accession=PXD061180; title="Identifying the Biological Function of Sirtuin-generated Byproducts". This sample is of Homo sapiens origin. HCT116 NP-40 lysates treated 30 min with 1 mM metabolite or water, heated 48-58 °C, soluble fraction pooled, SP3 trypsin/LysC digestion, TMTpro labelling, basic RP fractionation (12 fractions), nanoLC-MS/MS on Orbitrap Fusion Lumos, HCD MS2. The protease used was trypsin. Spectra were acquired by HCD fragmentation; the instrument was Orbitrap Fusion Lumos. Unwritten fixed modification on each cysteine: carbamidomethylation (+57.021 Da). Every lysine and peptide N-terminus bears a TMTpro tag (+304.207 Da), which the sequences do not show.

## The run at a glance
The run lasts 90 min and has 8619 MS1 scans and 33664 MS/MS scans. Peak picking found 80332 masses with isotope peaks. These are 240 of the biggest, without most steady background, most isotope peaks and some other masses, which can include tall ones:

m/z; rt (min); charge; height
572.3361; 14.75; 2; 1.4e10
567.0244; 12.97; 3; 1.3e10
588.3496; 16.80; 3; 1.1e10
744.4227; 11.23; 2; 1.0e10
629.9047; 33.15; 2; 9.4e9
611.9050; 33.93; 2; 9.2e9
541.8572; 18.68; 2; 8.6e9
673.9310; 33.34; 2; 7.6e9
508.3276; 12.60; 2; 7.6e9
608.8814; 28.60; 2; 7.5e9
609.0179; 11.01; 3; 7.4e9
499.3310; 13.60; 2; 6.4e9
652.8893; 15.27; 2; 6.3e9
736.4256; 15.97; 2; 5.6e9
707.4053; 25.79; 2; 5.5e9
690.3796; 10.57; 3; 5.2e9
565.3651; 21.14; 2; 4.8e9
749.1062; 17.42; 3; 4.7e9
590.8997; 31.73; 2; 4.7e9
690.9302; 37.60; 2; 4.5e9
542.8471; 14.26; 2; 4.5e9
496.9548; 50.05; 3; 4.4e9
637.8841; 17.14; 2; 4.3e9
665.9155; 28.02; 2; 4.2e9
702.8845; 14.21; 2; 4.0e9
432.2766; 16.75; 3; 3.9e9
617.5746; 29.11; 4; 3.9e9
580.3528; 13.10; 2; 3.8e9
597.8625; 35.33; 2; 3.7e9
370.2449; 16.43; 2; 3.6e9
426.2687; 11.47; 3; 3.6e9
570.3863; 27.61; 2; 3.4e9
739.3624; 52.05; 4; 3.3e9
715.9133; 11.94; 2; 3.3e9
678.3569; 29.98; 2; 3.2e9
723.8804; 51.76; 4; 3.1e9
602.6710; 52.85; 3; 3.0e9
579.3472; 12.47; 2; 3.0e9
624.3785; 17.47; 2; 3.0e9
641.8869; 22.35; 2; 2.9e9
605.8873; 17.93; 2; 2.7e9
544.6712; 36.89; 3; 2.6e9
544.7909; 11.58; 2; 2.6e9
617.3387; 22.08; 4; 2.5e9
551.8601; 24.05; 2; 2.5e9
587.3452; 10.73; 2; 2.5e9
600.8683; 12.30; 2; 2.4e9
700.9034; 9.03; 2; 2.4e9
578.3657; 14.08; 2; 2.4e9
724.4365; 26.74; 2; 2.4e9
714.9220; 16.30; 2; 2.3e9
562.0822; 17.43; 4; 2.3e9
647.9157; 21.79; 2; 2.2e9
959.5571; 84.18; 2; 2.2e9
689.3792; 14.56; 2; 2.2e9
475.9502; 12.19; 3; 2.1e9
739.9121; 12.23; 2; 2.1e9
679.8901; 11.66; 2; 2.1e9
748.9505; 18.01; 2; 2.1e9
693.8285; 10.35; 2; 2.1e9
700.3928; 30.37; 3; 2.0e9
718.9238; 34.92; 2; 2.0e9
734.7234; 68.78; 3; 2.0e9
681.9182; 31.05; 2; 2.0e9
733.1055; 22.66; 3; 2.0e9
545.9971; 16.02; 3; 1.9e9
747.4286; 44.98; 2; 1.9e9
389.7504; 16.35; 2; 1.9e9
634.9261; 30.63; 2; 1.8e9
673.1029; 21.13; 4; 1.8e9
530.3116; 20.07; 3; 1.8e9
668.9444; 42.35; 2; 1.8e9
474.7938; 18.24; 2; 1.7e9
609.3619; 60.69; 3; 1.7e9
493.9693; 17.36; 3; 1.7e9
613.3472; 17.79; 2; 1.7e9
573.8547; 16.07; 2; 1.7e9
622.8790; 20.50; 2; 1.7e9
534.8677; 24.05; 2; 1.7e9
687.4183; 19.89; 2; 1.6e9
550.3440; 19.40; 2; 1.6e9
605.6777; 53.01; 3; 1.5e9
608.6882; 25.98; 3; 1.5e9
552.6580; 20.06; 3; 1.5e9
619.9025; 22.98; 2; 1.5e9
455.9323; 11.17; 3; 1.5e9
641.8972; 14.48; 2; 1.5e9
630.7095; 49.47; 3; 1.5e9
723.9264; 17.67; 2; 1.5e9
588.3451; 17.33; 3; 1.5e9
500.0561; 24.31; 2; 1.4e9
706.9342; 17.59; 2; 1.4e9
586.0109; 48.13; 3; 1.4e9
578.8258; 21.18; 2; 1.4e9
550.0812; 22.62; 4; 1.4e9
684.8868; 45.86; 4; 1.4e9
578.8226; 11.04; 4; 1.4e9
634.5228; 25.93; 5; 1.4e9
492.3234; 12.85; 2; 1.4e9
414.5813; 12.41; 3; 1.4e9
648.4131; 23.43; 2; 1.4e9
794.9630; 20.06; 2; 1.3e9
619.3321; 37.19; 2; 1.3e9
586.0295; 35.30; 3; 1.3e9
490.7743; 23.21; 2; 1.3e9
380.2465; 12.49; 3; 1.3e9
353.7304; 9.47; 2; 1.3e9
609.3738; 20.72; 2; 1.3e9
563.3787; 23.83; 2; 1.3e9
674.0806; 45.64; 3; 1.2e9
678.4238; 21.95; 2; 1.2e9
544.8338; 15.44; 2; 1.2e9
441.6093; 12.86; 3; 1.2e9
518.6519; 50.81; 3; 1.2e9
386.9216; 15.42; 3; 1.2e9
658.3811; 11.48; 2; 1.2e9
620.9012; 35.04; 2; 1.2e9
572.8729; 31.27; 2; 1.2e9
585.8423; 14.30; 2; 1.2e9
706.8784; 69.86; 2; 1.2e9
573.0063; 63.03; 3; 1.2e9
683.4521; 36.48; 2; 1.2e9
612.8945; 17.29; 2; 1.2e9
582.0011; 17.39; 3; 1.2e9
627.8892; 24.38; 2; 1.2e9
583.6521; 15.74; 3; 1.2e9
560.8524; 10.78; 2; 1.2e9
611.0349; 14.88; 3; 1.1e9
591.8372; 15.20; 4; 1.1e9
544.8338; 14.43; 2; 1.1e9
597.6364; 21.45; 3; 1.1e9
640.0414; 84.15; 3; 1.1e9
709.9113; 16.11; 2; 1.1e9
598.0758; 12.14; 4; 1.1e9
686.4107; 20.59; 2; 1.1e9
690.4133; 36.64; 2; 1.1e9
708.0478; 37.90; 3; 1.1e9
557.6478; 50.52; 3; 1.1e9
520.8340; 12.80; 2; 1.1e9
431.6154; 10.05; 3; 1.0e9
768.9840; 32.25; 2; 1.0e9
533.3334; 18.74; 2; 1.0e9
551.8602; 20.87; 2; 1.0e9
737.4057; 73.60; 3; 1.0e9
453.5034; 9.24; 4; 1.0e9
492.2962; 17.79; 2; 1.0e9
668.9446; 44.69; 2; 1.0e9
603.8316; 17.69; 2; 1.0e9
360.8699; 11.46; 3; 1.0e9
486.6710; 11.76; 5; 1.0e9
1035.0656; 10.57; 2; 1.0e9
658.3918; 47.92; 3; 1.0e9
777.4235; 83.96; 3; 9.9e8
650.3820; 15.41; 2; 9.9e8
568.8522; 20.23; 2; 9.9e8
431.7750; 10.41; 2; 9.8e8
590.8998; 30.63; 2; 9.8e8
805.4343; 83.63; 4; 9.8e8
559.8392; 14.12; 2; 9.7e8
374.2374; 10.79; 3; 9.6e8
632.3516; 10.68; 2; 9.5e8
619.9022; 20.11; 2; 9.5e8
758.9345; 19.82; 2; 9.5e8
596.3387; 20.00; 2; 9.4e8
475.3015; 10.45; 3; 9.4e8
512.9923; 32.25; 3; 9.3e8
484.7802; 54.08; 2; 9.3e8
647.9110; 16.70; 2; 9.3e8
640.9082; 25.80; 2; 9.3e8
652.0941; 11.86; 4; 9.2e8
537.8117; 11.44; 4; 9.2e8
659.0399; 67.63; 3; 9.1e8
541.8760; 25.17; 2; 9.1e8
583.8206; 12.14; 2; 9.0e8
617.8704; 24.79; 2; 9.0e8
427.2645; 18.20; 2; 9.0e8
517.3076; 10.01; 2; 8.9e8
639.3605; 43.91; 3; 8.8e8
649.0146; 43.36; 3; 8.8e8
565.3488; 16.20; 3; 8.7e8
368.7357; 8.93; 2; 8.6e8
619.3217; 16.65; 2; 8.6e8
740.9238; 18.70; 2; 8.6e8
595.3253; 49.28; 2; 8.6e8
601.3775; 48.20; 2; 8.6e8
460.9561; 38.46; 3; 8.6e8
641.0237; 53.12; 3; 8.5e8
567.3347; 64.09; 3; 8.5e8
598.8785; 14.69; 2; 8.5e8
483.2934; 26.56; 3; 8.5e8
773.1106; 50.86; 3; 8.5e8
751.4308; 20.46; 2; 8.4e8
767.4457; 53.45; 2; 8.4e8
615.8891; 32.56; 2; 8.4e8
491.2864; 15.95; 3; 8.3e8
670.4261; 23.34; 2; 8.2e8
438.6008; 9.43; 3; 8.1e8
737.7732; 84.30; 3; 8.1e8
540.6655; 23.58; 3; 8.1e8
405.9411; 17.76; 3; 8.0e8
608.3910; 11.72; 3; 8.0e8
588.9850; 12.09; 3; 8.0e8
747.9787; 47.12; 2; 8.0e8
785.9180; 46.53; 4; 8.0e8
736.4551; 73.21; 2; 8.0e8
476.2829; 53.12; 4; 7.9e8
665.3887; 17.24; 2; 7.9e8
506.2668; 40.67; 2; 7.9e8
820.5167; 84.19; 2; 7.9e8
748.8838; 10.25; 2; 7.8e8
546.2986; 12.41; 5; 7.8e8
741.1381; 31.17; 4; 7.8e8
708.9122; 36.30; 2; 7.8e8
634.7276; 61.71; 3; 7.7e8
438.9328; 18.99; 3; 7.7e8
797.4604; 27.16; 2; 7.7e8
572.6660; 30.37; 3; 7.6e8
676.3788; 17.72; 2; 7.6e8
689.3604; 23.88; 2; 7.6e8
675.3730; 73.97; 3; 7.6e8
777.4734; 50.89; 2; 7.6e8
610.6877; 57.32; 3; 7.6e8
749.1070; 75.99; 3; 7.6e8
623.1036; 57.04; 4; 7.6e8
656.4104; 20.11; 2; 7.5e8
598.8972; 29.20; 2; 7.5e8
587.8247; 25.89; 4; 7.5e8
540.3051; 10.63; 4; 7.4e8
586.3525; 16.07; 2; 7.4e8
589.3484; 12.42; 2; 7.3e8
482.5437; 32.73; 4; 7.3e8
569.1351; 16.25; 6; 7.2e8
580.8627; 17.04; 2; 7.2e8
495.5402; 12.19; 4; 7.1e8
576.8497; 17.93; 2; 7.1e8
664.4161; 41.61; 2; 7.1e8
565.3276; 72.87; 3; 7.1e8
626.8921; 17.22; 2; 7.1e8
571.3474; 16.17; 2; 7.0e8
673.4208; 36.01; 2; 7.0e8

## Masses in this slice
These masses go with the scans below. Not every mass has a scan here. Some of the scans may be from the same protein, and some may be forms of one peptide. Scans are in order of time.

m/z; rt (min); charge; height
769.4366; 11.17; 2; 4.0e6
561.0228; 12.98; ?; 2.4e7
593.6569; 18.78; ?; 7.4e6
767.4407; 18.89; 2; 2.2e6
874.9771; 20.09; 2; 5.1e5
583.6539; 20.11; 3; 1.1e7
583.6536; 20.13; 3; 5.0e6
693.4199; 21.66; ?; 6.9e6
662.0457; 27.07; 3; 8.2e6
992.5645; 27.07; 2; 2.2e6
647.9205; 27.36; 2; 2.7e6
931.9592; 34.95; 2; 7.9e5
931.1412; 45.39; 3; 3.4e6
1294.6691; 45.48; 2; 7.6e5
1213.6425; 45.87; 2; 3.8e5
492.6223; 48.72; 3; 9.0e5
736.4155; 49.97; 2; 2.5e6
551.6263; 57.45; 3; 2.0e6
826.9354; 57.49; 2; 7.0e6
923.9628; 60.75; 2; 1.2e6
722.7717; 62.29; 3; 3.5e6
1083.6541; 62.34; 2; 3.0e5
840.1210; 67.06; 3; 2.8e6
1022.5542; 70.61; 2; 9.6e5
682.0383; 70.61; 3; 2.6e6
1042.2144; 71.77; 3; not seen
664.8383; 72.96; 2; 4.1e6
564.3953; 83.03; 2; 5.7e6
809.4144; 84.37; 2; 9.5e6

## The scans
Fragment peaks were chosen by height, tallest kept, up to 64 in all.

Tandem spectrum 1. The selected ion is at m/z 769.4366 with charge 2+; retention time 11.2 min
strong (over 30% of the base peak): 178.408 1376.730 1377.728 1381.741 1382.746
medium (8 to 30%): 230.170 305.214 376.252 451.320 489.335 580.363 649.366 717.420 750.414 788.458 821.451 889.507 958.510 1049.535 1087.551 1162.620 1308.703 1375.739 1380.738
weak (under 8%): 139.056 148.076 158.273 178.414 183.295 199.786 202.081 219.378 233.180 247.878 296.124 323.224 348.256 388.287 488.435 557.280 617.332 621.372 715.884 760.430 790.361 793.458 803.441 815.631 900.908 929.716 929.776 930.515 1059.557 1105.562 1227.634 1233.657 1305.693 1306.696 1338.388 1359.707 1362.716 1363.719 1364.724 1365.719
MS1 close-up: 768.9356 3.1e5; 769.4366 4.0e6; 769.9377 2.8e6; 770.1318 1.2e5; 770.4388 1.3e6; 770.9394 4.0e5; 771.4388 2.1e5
Assigned peaks: 451.320 y1 +K; 580.363 y2 +E; 717.420 y3 +H; 788.458 y4 +A; 889.507 y5 +T; 1049.535 y6 +C; 1162.620 y7 +L; 376.252 b1 +A; 489.335 b2 +L; 649.366 b3 +C; 750.414 b4 +T; 821.451 b5 +A; 958.510 b6 +H; 1087.551 b7 +E; 803.441 b5-H2O; 348.256 a1; 621.372 a3; 793.458 a5; 930.515 a6; 1059.557 a7; 760.430 parent-H2O(2+); 305.214 intact tag
Best hit: ALCTAHEK
Probability correct: 0.99
Protein: Zinc finger C3HC-type protein 1 (ZC3HC1, Q86WB0)

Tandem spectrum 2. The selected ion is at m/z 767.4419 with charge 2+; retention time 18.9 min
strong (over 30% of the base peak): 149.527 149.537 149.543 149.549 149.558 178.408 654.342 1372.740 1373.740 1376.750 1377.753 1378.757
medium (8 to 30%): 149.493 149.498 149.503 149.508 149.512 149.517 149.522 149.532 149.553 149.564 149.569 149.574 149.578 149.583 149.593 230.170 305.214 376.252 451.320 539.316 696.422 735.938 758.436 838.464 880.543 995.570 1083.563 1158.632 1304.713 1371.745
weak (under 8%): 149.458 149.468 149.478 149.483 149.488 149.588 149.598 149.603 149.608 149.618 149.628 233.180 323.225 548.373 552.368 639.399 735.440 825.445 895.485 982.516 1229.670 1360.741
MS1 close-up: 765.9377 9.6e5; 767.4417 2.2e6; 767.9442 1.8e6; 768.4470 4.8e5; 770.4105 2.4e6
Assigned peaks: 451.320 y1 +K; 552.368 y2 +T; 639.399 y3 +S; 696.422 y4 +G; 880.543 y6 +IA; 995.570 y7 +D; 1158.632 y8 +Y; 376.252 b1 +A; 539.316 b2 +Y; 654.342 b3 +D; 838.464 b5 +IA; 895.485 b6 +G; 982.516 b7 +S; 1083.563 b8 +T; 758.436 parent-H2O(2+); 305.214 intact tag
Best hit: AYDIAGSTK
Probability correct: 0.99
Protein: DNA topoisomerase 2-alpha (TOP2A, P11388)

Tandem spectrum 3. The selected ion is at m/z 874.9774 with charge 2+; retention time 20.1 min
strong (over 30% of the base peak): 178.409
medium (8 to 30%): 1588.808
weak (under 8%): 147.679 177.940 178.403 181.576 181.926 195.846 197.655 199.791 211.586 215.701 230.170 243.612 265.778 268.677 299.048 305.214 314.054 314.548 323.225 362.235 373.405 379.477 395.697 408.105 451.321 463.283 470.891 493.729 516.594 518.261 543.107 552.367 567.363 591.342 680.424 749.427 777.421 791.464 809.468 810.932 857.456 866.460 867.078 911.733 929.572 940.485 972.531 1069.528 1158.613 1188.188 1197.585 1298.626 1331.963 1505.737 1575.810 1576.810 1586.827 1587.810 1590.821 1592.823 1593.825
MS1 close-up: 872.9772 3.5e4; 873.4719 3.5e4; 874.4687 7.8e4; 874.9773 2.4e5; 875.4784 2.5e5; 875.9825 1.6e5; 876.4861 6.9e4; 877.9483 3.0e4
Assigned peaks: 451.321 y1 +K; 552.367 y2 +T; 680.424 y3 +Q; 809.468 y4 +E; 972.531 y5 +Y; 1158.613 y6 +W; 362.235 b1 +G; 463.283 b2 +T; 591.342 b3 +Q; 777.421 b4 +W; 940.485 b5 +Y; 1069.528 b6 +E; 1197.585 b7 +Q; 1298.626 b8 +T; 791.464 y4-H2O; 749.427 a4; 866.460 parent-NH3(2+); 305.214 intact tag
Best hit: GTQWYEQTK
Probability correct: 0.99
Protein: Anaphase-promoting complex subunit 1 (ANAPC1, Q9H1A4)

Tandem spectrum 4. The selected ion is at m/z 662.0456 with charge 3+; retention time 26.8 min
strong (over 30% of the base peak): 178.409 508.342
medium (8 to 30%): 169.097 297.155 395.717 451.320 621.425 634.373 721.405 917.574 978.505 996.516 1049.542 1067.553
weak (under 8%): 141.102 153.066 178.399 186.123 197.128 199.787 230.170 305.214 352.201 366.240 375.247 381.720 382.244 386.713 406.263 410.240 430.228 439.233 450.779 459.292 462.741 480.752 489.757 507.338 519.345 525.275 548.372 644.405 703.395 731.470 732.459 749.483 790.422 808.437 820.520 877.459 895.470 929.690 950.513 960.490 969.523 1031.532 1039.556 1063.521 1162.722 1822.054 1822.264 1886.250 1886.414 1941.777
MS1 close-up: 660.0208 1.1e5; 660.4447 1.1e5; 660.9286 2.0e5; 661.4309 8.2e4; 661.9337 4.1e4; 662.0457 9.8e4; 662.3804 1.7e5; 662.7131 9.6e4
Assigned peaks: 451.320 y1 +K; 508.342 y2 +G; 621.425 y3 +L; 749.483 y4 +Q; 375.247 y4(2+); 820.520 y5 +A; 917.574 y6 +P; 459.292 y6(2+); 406.263 b1 +T; 519.345 b2 +L; 634.373 b3 +D; 721.405 b4 +S; 808.437 b5 +S; 895.470 b6 +S; 996.516 b7 +T; 1067.553 b8 +A; 731.470 y4-H2O; 732.459 y4-NH3; 450.779 y6-NH3(2+); 703.395 b4-H2O; 790.422 b5-H2O; 877.459 b6-H2O; 978.505 b7-H2O; 1049.542 b8-H2O; 1039.556 a8; 141.102 int. AP-CO; 169.097 int. AP; 297.155 int. PAQ; 410.240 int. PAQL; 305.214 intact tag
Best hit: TLDSSSTAPAQLGK
Probability correct: 0.99
Protein: Signal recognition particle receptor subunit beta (SRPRB, Q9Y5M8)

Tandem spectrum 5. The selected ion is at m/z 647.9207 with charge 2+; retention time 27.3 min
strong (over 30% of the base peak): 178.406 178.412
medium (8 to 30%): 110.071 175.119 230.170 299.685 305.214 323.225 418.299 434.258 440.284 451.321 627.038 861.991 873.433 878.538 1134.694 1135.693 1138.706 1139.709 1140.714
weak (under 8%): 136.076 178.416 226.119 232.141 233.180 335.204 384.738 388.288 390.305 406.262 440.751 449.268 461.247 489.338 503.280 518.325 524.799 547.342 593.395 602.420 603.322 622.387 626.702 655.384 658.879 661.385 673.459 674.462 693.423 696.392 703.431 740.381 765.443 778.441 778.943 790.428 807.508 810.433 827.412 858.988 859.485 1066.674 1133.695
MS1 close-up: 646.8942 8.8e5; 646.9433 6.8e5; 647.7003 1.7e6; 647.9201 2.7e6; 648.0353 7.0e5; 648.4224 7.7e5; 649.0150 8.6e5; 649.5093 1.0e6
Assigned peaks: 451.321 y1 +K; 622.387 y3 +GN; 693.423 y4 +A; 418.299 b1 +I; 489.338 b2 +A; 602.420 b3 +L; 673.459 b4 +A; 390.305 a1; 305.214 intact tag
Best hit: IALAGNK
Probability correct: 0.40
Protein: Ras-related protein Rab-5B (RAB5B, P61020) (or a close relative), if the peptide is right

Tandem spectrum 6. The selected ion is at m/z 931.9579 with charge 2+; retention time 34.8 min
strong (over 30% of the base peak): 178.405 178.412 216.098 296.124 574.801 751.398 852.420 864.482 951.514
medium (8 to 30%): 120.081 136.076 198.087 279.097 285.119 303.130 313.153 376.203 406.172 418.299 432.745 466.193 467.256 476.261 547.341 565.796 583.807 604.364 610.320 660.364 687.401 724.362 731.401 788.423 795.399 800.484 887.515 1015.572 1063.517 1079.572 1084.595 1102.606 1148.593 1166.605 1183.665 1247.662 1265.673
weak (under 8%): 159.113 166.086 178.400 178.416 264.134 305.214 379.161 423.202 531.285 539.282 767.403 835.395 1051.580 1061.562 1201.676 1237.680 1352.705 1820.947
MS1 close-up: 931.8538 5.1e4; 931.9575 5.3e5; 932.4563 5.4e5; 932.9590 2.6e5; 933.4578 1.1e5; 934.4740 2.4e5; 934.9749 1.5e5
Assigned peaks: 296.124 y2 +YN; 418.299 b1 +L; 547.341 b2 +E; 604.364 b3 +G; 751.398 b4 +M(+15.99); 864.482 b5 +L; 951.514 b6 +S; 1079.572 b7 +Q; 1166.605 b8 +S; 1265.673 b9 +V; 1352.705 b10 +S; 279.097 y2-NH3; 406.172 y3-H2O; 687.401 b4-CH4SO; 800.484 b5-CH4SO; 887.515 b6-CH4SO; 1015.572 b7-CH4SO; 1061.562 b7-H2O; 1102.606 b8-CH4SO; 1148.593 b8-H2O; 1201.676 b9-CH4SO; 1247.662 b9-H2O; 1051.580 a7; 1237.680 a9; 285.119 int. SQS-H2O; 303.130 int. SQS; 379.161 int. SQY; 466.193 int. SSQY; 136.076 immonium Y; 305.214 intact tag
Best hit: LEGM(+15.99)LSQSVSSQYN
Probability correct: 0.99
Protein: Methylosome subunit pICln (CLNS1A, P54105)

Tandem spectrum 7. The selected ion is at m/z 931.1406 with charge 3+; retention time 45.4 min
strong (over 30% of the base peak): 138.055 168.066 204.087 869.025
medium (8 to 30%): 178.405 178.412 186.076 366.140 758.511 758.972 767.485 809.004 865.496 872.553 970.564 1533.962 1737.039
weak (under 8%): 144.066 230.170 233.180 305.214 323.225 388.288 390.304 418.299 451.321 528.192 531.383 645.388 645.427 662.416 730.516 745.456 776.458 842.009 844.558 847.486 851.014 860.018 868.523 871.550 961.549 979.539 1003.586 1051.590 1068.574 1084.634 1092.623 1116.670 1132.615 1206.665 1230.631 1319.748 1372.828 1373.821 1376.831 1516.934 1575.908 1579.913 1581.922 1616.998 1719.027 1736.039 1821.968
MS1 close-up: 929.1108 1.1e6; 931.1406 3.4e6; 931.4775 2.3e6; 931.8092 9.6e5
Assigned peaks: 451.321 y1 +K; 662.416 y3 +PN; 776.458 y4 +N; 1003.586 y6 +NI; 1116.670 y7 +L; 418.299 b1 +L; 531.383 b2 +L; 645.427 b3 +N; 758.511 b4 +I; 872.553 b5 +N; 645.388 y3-NH3; 390.304 a1; 730.516 a4; 844.558 a5; 138.055 HexNAc fragment oxonium; 144.066 HexNAc fragment oxonium; 168.066 HexNAc-2H2O oxonium; 186.076 HexNAc-H2O oxonium; 204.087 HexNAc oxonium; 366.140 HexHexNAc oxonium; 528.192 Hex2HexNAc oxonium; 767.485 Y0(2+); 869.025 Y1(2+); 970.564 Y2(2+); 1051.590 Y3(2+); 1132.615 Y4(2+); 1533.962 Y0; 1737.039 Y1; 305.214 intact tag
Best hit: LLNINPN(+1257.45)K
Probability correct: 0.90
Protein: Lysosome-associated membrane glycoprotein 1 (LAMP1, P11279)

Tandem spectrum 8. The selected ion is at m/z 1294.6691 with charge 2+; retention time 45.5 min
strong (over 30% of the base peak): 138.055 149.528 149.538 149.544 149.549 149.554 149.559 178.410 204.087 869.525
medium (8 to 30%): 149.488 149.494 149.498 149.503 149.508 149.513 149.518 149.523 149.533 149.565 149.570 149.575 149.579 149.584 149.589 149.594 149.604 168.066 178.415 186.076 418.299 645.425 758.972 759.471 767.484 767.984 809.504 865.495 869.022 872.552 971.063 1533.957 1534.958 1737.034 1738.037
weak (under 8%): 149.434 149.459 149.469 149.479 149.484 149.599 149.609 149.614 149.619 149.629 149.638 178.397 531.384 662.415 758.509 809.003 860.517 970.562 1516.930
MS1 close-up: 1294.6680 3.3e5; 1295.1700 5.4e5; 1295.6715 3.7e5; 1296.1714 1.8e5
Assigned peaks: 662.415 y3 +PNK; 418.299 b1 +L; 531.384 b2 +L; 645.425 b3 +N; 758.509 b4 +I; 872.552 b5 +N; 138.055 HexNAc fragment oxonium; 168.066 HexNAc-2H2O oxonium; 186.076 HexNAc-H2O oxonium; 204.087 HexNAc oxonium; 767.484 Y0(2+); 869.022 Y1(2+); 970.562 Y2(2+); 1533.957 Y0; 1737.034 Y1; 767.984 Y0(2+) 13C; 869.525 Y1(2+) 13C; 971.063 Y2(2+) 13C; 1534.958 Y0 13C; 1738.037 Y1 13C
Best hit: LLNINPN(+1054.37)K
Probability correct: 0.90
Protein: Lysosome-associated membrane glycoprotein 1 (LAMP1, P11279)

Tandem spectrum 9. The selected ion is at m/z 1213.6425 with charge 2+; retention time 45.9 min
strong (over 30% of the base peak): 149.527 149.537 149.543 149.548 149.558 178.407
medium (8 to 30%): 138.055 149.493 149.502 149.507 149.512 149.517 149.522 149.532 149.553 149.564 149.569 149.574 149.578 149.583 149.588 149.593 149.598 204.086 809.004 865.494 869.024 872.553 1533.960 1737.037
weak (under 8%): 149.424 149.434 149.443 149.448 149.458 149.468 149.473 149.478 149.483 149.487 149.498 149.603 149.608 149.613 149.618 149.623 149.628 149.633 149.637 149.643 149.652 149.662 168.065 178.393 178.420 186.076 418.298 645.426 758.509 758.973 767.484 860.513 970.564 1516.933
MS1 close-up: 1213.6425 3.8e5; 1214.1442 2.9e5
Assigned peaks: 418.298 b1 +L; 645.426 b3 +LN; 758.509 b4 +I; 872.553 b5 +N; 138.055 HexNAc fragment oxonium; 168.065 HexNAc-2H2O oxonium; 186.076 HexNAc-H2O oxonium; 204.086 HexNAc oxonium; 767.484 Y0(2+); 869.024 Y1(2+); 970.564 Y2(2+); 1533.960 Y0; 1737.037 Y1
Best hit: LLNINPN(+892.32)K
Probability correct: 0.90
Protein: Lysosome-associated membrane glycoprotein 1 (LAMP1, P11279)

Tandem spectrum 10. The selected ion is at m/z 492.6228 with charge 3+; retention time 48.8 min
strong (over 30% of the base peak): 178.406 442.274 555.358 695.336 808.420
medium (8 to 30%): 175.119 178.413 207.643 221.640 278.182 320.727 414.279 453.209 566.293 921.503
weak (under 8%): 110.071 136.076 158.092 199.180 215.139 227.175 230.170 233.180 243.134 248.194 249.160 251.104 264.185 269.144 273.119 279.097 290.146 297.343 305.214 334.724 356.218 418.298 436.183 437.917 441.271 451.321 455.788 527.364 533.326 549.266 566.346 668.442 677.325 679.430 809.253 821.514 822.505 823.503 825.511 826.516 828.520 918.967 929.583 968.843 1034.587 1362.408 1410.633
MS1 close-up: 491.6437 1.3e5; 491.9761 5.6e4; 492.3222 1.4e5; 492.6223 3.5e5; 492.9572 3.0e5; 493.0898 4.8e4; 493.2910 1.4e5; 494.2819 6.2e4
Assigned peaks: 175.119 y1 +R; 290.146 y2 +D; 453.209 y3 +Y; 566.293 y4 +L; 695.336 y5 +E; 808.420 y6 +I; 921.503 y7 +I; 1034.587 y8 +L; 442.274 b1 +H; 221.640 b1(2+); 555.358 b2 +L; 278.182 b2(2+); 668.442 b3 +I; 334.724 b3(2+); 455.788 b5(2+) +IE; 158.092 y1-NH3; 273.119 y2-NH3; 436.183 y3-NH3; 549.266 y4-NH3; 677.325 y5-H2O; 414.279 a1; 527.364 a2; 199.180 int. LI-CO; 215.139 int. IE-CO; 227.175 int. LI; 243.134 int. IE; 251.104 int. YD-CO; 279.097 int. YD; 356.218 int. IIE; 110.071 immonium H; 136.076 immonium Y; 305.214 intact tag
Best hit: HLIIELYDR
Probability correct: 0.99
Protein: Ribosome quality control complex subunit NEMF (NEMF, O60524)

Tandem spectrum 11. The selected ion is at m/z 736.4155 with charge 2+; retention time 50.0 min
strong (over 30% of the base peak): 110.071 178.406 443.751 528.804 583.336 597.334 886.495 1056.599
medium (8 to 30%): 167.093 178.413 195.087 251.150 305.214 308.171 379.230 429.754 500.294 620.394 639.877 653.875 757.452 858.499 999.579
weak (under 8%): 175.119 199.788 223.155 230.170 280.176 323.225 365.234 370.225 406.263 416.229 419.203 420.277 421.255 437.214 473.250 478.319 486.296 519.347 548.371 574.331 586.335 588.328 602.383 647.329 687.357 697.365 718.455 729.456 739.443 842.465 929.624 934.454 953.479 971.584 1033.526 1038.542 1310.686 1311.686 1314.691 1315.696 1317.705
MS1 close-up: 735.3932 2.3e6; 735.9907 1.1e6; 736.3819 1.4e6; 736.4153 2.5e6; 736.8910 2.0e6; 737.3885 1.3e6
Assigned peaks: 416.229 y3 +HIF; 473.250 y4 +G; 586.335 y5 +I; 953.479 y8 +THE; 406.263 b1 +T; 519.347 b2 +L; 620.394 b3 +T; 757.452 b4 +H; 886.495 b5 +E; 443.751 b5(2+); 999.579 b6 +I; 500.294 b6(2+); 1056.599 b7 +G; 528.804 b7(2+); 597.334 b8(2+) +H; 653.875 b9(2+) +I; 697.365 y6-H2O; 602.383 b3-H2O; 739.443 b4-H2O; 588.328 b8-H2O(2+); 729.456 a4; 858.499 a5; 971.584 a6; 167.093 int. GH-CO; 195.087 int. GH; 223.155 int. HI-CO; 251.150 int. HI; 308.171 int. IGH; 421.255 int. IGHI; 437.214 int. HEIG; 110.071 immonium H; 305.214 intact tag
Best hit: TLTHEIGHIF
Probability correct: 0.99
Protein: Archaemetzincin-2 (AMZ2, Q86W34)

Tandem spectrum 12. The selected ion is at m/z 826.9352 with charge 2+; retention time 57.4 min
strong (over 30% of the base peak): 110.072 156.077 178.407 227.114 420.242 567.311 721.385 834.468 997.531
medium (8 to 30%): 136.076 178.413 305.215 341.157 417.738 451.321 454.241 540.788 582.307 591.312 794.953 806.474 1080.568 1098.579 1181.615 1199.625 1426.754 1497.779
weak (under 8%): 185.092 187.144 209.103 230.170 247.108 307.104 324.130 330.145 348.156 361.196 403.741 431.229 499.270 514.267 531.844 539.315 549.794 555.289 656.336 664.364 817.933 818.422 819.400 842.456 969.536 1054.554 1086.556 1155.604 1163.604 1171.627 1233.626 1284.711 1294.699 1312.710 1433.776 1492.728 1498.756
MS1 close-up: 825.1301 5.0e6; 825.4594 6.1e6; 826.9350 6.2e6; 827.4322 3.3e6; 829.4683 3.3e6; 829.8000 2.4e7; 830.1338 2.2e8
Assigned peaks: 156.077 y1 +H; 227.114 y2 +A; 341.157 y3 +N; 454.241 y4 +I; 555.289 y5 +T; 656.336 y6 +T; 819.400 y7 +Y; 1086.556 y10 +PGI; 1233.626 y11 +F; 420.242 b1 +D; 567.311 b2 +F; 664.364 b3 +P; 721.385 b4 +G; 834.468 b5 +I; 997.531 b6 +Y; 1098.579 b7 +T; 1199.625 b8 +T; 1312.710 b9 +I; 1426.754 b10 +N; 1497.779 b11 +A; 209.103 y2-H2O; 324.130 y3-NH3; 1080.568 b7-H2O; 1181.615 b8-H2O; 1294.699 b9-H2O; 539.315 a2; 806.474 a5; 969.536 a6; 1171.627 a8; 1284.711 a9; 817.933 parent-H2O(2+); 818.422 parent-NH3(2+); 431.229 int. PGIY; 110.072 immonium H; 136.076 immonium Y; 305.215 intact tag
Best hit: DFPGIYTTINAH
Probability correct: 0.99
Protein: COP9 signalosome complex subunit 8 (COPS8, Q99627)

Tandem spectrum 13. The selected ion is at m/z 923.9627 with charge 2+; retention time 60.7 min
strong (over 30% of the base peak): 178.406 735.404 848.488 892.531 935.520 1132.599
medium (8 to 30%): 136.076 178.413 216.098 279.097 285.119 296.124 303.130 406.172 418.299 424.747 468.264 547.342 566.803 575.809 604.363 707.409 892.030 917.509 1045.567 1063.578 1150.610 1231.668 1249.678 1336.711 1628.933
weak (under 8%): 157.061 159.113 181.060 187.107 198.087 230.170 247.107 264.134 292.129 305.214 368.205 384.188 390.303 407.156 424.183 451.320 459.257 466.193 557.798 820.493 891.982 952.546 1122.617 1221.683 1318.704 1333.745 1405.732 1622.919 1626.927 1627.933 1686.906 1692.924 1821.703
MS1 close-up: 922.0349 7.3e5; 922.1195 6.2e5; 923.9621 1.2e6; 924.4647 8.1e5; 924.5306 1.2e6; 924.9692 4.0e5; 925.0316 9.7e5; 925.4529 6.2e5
Compared with scan 6, the neutral mass is about 15.99 Da lighter. Recurring here: scan 6's b1, b2, b3 and y2. Shifted by that mass: scan 6's b4 to 735.404, b5 to 848.488, b6 to 935.520, b7 to 1063.578, b8 to 1150.610.
Assigned peaks: 296.124 y2 +YN; 424.183 y3 +Q; 418.299 b1 +L; 547.342 b2 +E; 604.363 b3 +G; 735.404 b4 +M; 848.488 b5 +L; 935.520 b6 +S; 1063.578 b7 +Q; 1150.610 b8 +S; 1249.678 b9 +V; 1336.711 b10 +S; 279.097 y2-NH3; 406.172 y3-H2O; 407.156 y3-NH3; 917.509 b6-H2O; 1045.567 b7-H2O; 1132.599 b8-H2O; 1231.668 b9-H2O; 1318.704 b10-H2O; 1405.732 b11-H2O; 390.303 a1; 707.409 a4; 820.493 a5; 1122.617 a8; 1221.683 a9; 159.113 int. SV-CO; 187.107 int. SV; 198.087 int. SQ-H2O; 216.098 int. SQ; 264.134 int. QY-CO; 285.119 int. SQS-H2O; 292.129 int. QY; 303.130 int. SQS; 466.193 int. SSQY; 136.076 immonium Y; 305.214 intact tag
Best hit: LEGMLSQSVSSQYN
Probability correct: 0.99
Protein: Methylosome subunit pICln (CLNS1A, P54105)

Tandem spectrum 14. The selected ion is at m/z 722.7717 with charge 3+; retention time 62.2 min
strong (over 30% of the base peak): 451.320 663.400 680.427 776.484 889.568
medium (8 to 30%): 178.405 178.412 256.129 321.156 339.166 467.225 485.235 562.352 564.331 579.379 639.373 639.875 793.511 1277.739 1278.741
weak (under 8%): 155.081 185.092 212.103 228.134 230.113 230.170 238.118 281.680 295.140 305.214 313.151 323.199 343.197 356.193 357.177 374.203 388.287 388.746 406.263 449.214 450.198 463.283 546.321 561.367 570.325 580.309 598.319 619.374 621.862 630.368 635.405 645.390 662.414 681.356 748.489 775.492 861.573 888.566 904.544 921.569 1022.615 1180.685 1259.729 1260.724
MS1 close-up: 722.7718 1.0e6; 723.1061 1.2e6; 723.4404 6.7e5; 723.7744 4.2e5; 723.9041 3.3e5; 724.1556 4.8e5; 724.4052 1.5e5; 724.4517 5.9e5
Assigned peaks: 451.320 y1 +K; 579.379 y2 +Q; 680.427 y3 +T; 793.511 y4 +L; 921.569 y5 +Q; 1022.615 y6 +T; 1180.685 y8 +GT; 1277.739 y9 +P; 639.373 y9(2+); 406.263 b1 +T; 463.283 b2 +G; 564.331 b3 +T; 663.400 b4 +V; 776.484 b5 +L; 889.568 b6 +I; 561.367 y2-H2O; 562.352 y2-NH3; 281.680 y2-NH3(2+); 662.414 y3-H2O; 388.746 y4-NH3(2+); 904.544 y5-NH3; 1259.729 y9-H2O; 1260.724 y9-NH3; 630.368 y9-H2O(2+); 546.321 b3-H2O; 645.390 b4-H2O; 635.405 a4; 748.489 a5; 861.573 a6; 155.081 int. PG; 212.103 int. TQ-H2O; 230.113 int. TQ; 238.118 int. PGT-H2O; 256.129 int. PGT; 343.197 int. TQL; 357.177 int. PGTT; 485.235 int. PGTTQ; 598.319 int. PGTTQL; 305.214 intact tag; 639.875 y9(2+) 13C; 1278.741 y9 13C
Best hit: TGTVLIPGTTQLTQK
Probability correct: 0.99
Protein: Acyl-coenzyme A synthetase ACSM3, mitochondrial (ACSM3, Q53FZ2)

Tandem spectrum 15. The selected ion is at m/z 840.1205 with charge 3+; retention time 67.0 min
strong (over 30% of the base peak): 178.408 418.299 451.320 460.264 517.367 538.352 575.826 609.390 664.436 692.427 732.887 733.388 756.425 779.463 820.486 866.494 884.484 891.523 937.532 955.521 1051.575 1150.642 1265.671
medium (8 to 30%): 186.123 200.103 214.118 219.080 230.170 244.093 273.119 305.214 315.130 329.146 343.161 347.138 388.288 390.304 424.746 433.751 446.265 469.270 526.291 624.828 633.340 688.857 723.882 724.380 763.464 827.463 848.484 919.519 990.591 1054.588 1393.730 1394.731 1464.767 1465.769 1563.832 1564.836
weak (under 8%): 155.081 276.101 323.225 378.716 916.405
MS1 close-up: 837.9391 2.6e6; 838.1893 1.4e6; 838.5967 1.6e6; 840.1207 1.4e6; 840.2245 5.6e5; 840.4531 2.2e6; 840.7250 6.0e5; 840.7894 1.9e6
Assigned peaks: 451.320 y1 +K; 538.352 y2 +S; 609.390 y3 +A; 756.425 y4 +M(+15.99); 378.716 y4(2+); 827.463 y5 +A; 884.484 y6 +G; 955.521 y7 +A; 1054.588 y8 +V; 418.299 b1 +I; 517.367 b2 +V; 664.436 b3 +F; 779.463 b4 +D; 866.494 b5 +S; 937.532 b6 +A; 1051.575 b7 +N; 1150.642 b8 +V; 1265.671 b9 +D; 1393.730 b10 +Q; 1464.767 b11 +A; 1563.832 b12 +V; 692.427 y4-CH4SO; 763.464 y5-CH4SO; 820.486 y6-CH4SO; 891.523 y7-CH4SO; 990.591 y8-CH4SO; 848.484 b5-H2O; 919.519 b6-H2O; 390.304 a1; 186.123 int. NV-CO; 200.103 int. QA; 214.118 int. NV; 219.080 int. AM(+15.99); 244.093 int. DQ; 273.119 int. SAN; 276.101 int. GAM(+15.99); 315.130 int. DQA; 329.146 int. NVD; 343.161 int. VDQ; 347.138 int. AGAM(+15.99); 305.214 intact tag; 1394.731 b10 13C; 1465.769 b11 13C; 1564.836 b12 13C
Best hit: IVFDSANVDQAVAGAM(+15.99)ASK
Probability correct: 0.99
Protein: Succinate-semialdehyde dehydrogenase, mitochondrial (ALDH5A1, P51649)

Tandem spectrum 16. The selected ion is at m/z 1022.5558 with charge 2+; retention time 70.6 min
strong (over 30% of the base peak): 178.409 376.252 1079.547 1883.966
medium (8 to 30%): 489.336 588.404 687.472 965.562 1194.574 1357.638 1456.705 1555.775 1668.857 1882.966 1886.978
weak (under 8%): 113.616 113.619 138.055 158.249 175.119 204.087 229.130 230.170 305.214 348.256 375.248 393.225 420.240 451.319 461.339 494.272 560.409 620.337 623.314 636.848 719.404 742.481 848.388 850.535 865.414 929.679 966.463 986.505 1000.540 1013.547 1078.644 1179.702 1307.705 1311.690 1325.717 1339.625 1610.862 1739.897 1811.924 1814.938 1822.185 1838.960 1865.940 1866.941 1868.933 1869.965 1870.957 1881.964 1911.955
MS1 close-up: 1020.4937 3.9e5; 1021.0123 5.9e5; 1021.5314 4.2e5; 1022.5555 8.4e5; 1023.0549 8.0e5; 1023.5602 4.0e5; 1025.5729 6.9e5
Assigned peaks: 175.119 y1 +R; 393.225 y3 +FA; 494.272 y4 +T; 623.314 y5 +E; 865.414 y7 +NQ; 966.463 y8 +T; 1079.547 y9 +I; 1194.574 y10 +D; 1357.638 y11 +Y; 1456.705 y12 +V; 1555.775 y13 +V; 1668.857 y14 +I; 376.252 b1 +A; 489.336 b2 +I; 588.404 b3 +V; 687.472 b4 +V; 850.535 b5 +Y; 965.562 b6 +D; 1078.644 b7 +I; 1179.702 b8 +T; 229.130 y2-NH3; 848.388 y7-NH3; 1339.625 y11-H2O; 348.256 a1; 461.339 a2; 560.409 a3; 1013.547 parent-H2O(2+); 305.214 intact tag
Best hit: AIVVYDITNQETFAR
Probability correct: 0.99
Protein: Ras-related protein Rab-5B (RAB5B, P61020)

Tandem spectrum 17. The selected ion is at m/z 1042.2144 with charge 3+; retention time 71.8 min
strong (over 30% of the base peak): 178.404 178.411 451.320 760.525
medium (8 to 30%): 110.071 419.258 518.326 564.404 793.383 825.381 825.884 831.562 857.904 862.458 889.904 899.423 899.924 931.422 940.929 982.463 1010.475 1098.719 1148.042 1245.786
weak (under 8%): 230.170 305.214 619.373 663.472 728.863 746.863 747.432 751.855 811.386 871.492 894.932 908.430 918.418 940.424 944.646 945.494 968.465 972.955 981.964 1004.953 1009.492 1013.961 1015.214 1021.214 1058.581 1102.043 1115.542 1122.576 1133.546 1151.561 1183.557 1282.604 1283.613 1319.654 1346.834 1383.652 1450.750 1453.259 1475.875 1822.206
Assigned peaks: 451.320 y1 +K; 564.404 y2 +I; 663.472 y3 +V; 760.525 y4 +P; 831.562 y5 +A; 944.646 y6 +L; 1098.719 y8 +GP; 1245.786 y9 +F; 1346.834 y10 +T; 1475.875 y11 +E; 871.492 y13(2+) +HE; 1058.581 y16(2+) +LCT; 419.258 b1 +N; 518.326 b2 +V; 619.373 b3 +T; 747.432 b4 +Q; 862.458 b5 +D; 1009.492 b6 +M(+15.99); 1122.576 b7 +L; 1282.604 b8 +C; 1383.652 b9 +T; 825.381 b11(2+) +HE; 889.904 b12(2+) +E; 940.424 b13(2+) +T; 1013.961 b14(2+) +F; 945.494 b6-CH4SO; 1319.654 b9-CH4SO; 751.855 b10-H2O(2+); 931.422 b13-H2O(2+); 1004.953 b14-H2O(2+); 110.071 immonium H; 305.214 intact tag; 825.884 b11(2+) 13C; 940.929 b13(2+) 13C; 1283.613 b8 13C
Best hit: NVTQDM(+15.99)LCTHEETFGPLAPVIK
Probability correct: 0.99
Protein: Succinate-semialdehyde dehydrogenase, mitochondrial (ALDH5A1, P51649)

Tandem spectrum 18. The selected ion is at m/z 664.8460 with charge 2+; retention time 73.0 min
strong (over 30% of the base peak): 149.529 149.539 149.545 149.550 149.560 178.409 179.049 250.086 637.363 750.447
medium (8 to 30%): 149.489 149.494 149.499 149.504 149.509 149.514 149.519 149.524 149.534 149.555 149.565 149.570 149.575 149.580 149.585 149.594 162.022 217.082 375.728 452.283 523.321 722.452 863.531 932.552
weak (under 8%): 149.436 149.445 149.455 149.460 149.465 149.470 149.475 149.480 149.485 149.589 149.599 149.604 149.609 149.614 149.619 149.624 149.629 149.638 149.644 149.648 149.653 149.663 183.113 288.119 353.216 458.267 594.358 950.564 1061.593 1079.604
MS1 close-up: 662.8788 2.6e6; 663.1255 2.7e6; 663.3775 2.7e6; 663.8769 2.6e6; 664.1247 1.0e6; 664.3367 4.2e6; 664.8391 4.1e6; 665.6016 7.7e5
Assigned peaks: 179.049 y1 +C; 250.086 y2 +A; 452.283 b1 +F; 523.321 b2 +A; 637.363 b3 +N; 750.447 b4 +I; 863.531 b5 +L; 950.564 b6 +S; 1079.604 b7 +E; 932.552 b6-H2O; 1061.593 b7-H2O; 722.452 a4; 288.119 int. SEA
Best hit: FANILSEAC
Probability correct: 0.99
Protein: Acyl-coenzyme A synthetase ACSM3, mitochondrial (ACSM3, Q53FZ2)

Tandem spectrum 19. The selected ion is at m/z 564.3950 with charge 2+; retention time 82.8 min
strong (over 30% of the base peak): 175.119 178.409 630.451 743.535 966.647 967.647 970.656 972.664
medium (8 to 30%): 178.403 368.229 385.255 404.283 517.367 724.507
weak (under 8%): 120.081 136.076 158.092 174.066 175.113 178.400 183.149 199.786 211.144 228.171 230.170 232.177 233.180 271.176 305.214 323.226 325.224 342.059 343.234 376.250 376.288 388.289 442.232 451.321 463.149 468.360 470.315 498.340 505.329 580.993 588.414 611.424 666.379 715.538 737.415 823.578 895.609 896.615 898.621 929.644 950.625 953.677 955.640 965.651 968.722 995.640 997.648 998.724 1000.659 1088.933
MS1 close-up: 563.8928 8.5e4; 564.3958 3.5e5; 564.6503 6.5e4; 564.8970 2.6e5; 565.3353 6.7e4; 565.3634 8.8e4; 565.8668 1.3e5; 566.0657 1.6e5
Assigned peaks: 175.119 y1 +R; 385.255 y3 +LP; 498.340 y4 +I; 611.424 y5 +L; 724.507 y6 +I; 404.283 b1 +V; 517.367 b2 +I; 630.451 b3 +L; 743.535 b4 +I; 953.677 b6 +LP; 158.092 y1-NH3; 368.229 y3-NH3; 376.288 a1; 715.538 a4; 305.214 intact tag
Best hit: VILILPR
Probability correct: 0.35
Not ruled out: VLLLLPR, probability 0.35; VILIPLR, probability 0.15; VILLLPR, probability 0.10
Protein: Acyl-coenzyme A synthetase ACSM3, mitochondrial (ACSM3, Q53FZ2) (or a close relative)

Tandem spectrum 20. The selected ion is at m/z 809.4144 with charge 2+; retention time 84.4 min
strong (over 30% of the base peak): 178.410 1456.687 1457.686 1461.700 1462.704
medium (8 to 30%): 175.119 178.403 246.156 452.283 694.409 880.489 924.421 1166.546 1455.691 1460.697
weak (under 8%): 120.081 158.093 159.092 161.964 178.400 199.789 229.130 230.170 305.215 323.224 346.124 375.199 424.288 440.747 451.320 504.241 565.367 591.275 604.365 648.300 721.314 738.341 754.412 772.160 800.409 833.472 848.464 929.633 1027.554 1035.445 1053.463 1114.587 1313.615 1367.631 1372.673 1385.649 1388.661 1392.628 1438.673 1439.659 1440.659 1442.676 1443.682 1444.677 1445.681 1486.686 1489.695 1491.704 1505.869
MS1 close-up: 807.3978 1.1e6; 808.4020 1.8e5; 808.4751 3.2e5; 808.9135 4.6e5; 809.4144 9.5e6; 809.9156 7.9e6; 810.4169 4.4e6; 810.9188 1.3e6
Assigned peaks: 175.119 y1 +R; 246.156 y2 +A; 375.199 y3 +E; 504.241 y4 +E; 591.275 y5 +S; 738.341 y6 +F; 924.421 y7 +W; 1053.463 y8 +E; 1166.546 y9 +L; 452.283 b1 +F; 565.367 b2 +L; 694.409 b3 +E; 880.489 b4 +W; 1027.554 b5 +F; 1114.587 b6 +S; 1372.673 b8 +EE; 158.093 y1-NH3; 229.130 y2-NH3; 721.314 y6-NH3; 1035.445 y8-H2O; 424.288 a1; 800.409 parent-H2O(2+); 346.124 int. SEE; 120.081 immonium F; 159.092 immonium W; 305.215 intact tag
Best hit: FLEWFSEEAR
Probability correct: 0.99
Protein: Succinate-semialdehyde dehydrogenase, mitochondrial (ALDH5A1, P51649)

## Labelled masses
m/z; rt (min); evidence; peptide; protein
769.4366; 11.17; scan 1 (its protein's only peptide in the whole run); ALCTAHEK; ZC3HC1 (rests on one peptide)
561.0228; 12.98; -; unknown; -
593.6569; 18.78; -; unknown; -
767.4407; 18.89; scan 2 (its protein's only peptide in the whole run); AYDIAGSTK; TOP2A (rests on one peptide)
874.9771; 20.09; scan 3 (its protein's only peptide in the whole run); GTQWYEQTK; ANAPC1 (rests on one peptide)
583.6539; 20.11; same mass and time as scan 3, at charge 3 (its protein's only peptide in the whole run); GTQWYEQTK; ANAPC1 (rests on one peptide)
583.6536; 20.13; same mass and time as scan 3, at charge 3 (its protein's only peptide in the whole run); GTQWYEQTK; ANAPC1 (rests on one peptide)
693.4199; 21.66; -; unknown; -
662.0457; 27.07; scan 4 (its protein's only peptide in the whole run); TLDSSSTAPAQLGK; SRPRB (rests on one peptide)
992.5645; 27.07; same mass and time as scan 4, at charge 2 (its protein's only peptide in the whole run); TLDSSSTAPAQLGK; SRPRB (rests on one peptide)
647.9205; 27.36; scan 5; IALAGNK (only a guess); RAB5B (or a close relative), if the peptide is right
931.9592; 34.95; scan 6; LEGM(+15.99)LSQSVSSQYN; CLNS1A
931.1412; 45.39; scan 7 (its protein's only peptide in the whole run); LLNINPN(+1257.45)K; LAMP1 (rests on one peptide)
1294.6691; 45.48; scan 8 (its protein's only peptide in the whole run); LLNINPN(+1054.37)K; LAMP1 (rests on one peptide)
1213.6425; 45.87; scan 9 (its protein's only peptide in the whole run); LLNINPN(+892.32)K; LAMP1 (rests on one peptide)
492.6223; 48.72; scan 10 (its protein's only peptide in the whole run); HLIIELYDR; NEMF (rests on one peptide)
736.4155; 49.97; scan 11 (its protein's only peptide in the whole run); TLTHEIGHIF; AMZ2 (rests on one peptide)
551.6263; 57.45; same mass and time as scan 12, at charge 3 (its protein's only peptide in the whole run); DFPGIYTTINAH; COPS8 (rests on one peptide)
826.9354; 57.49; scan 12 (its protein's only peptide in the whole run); DFPGIYTTINAH; COPS8 (rests on one peptide)
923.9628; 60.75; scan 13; LEGMLSQSVSSQYN; CLNS1A
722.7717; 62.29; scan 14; TGTVLIPGTTQLTQK; ACSM3
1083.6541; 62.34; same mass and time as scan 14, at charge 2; TGTVLIPGTTQLTQK; ACSM3
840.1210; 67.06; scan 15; IVFDSANVDQAVAGAM(+15.99)ASK; ALDH5A1
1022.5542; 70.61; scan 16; AIVVYDITNQETFAR; RAB5B
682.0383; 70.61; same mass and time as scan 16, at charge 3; AIVVYDITNQETFAR; RAB5B
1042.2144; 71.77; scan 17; NVTQDM(+15.99)LCTHEETFGPLAPVIK; ALDH5A1
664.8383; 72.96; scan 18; FANILSEAC; ACSM3
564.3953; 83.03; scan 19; VILILPR (I or L uncertain); ACSM3 (or a close relative)
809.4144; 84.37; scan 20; FLEWFSEEAR; ALDH5A1

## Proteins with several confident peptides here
- Scans 14, 18 and 19: 3 peptides of Acyl-coenzyme A synthetase ACSM3, mitochondrial (ACSM3, Q53FZ2). These scans cover residues 107-115, 123-129 and 143-157 of its 586 residues. 1 of the peptides could also come from a close relative.
- Scans 15, 17 and 20: 3 peptides of Succinate-semialdehyde dehydrogenase, mitochondrial (ALDH5A1, P51649). These scans cover residues 163-172, 314-332 and 427-448 of its 535 residues.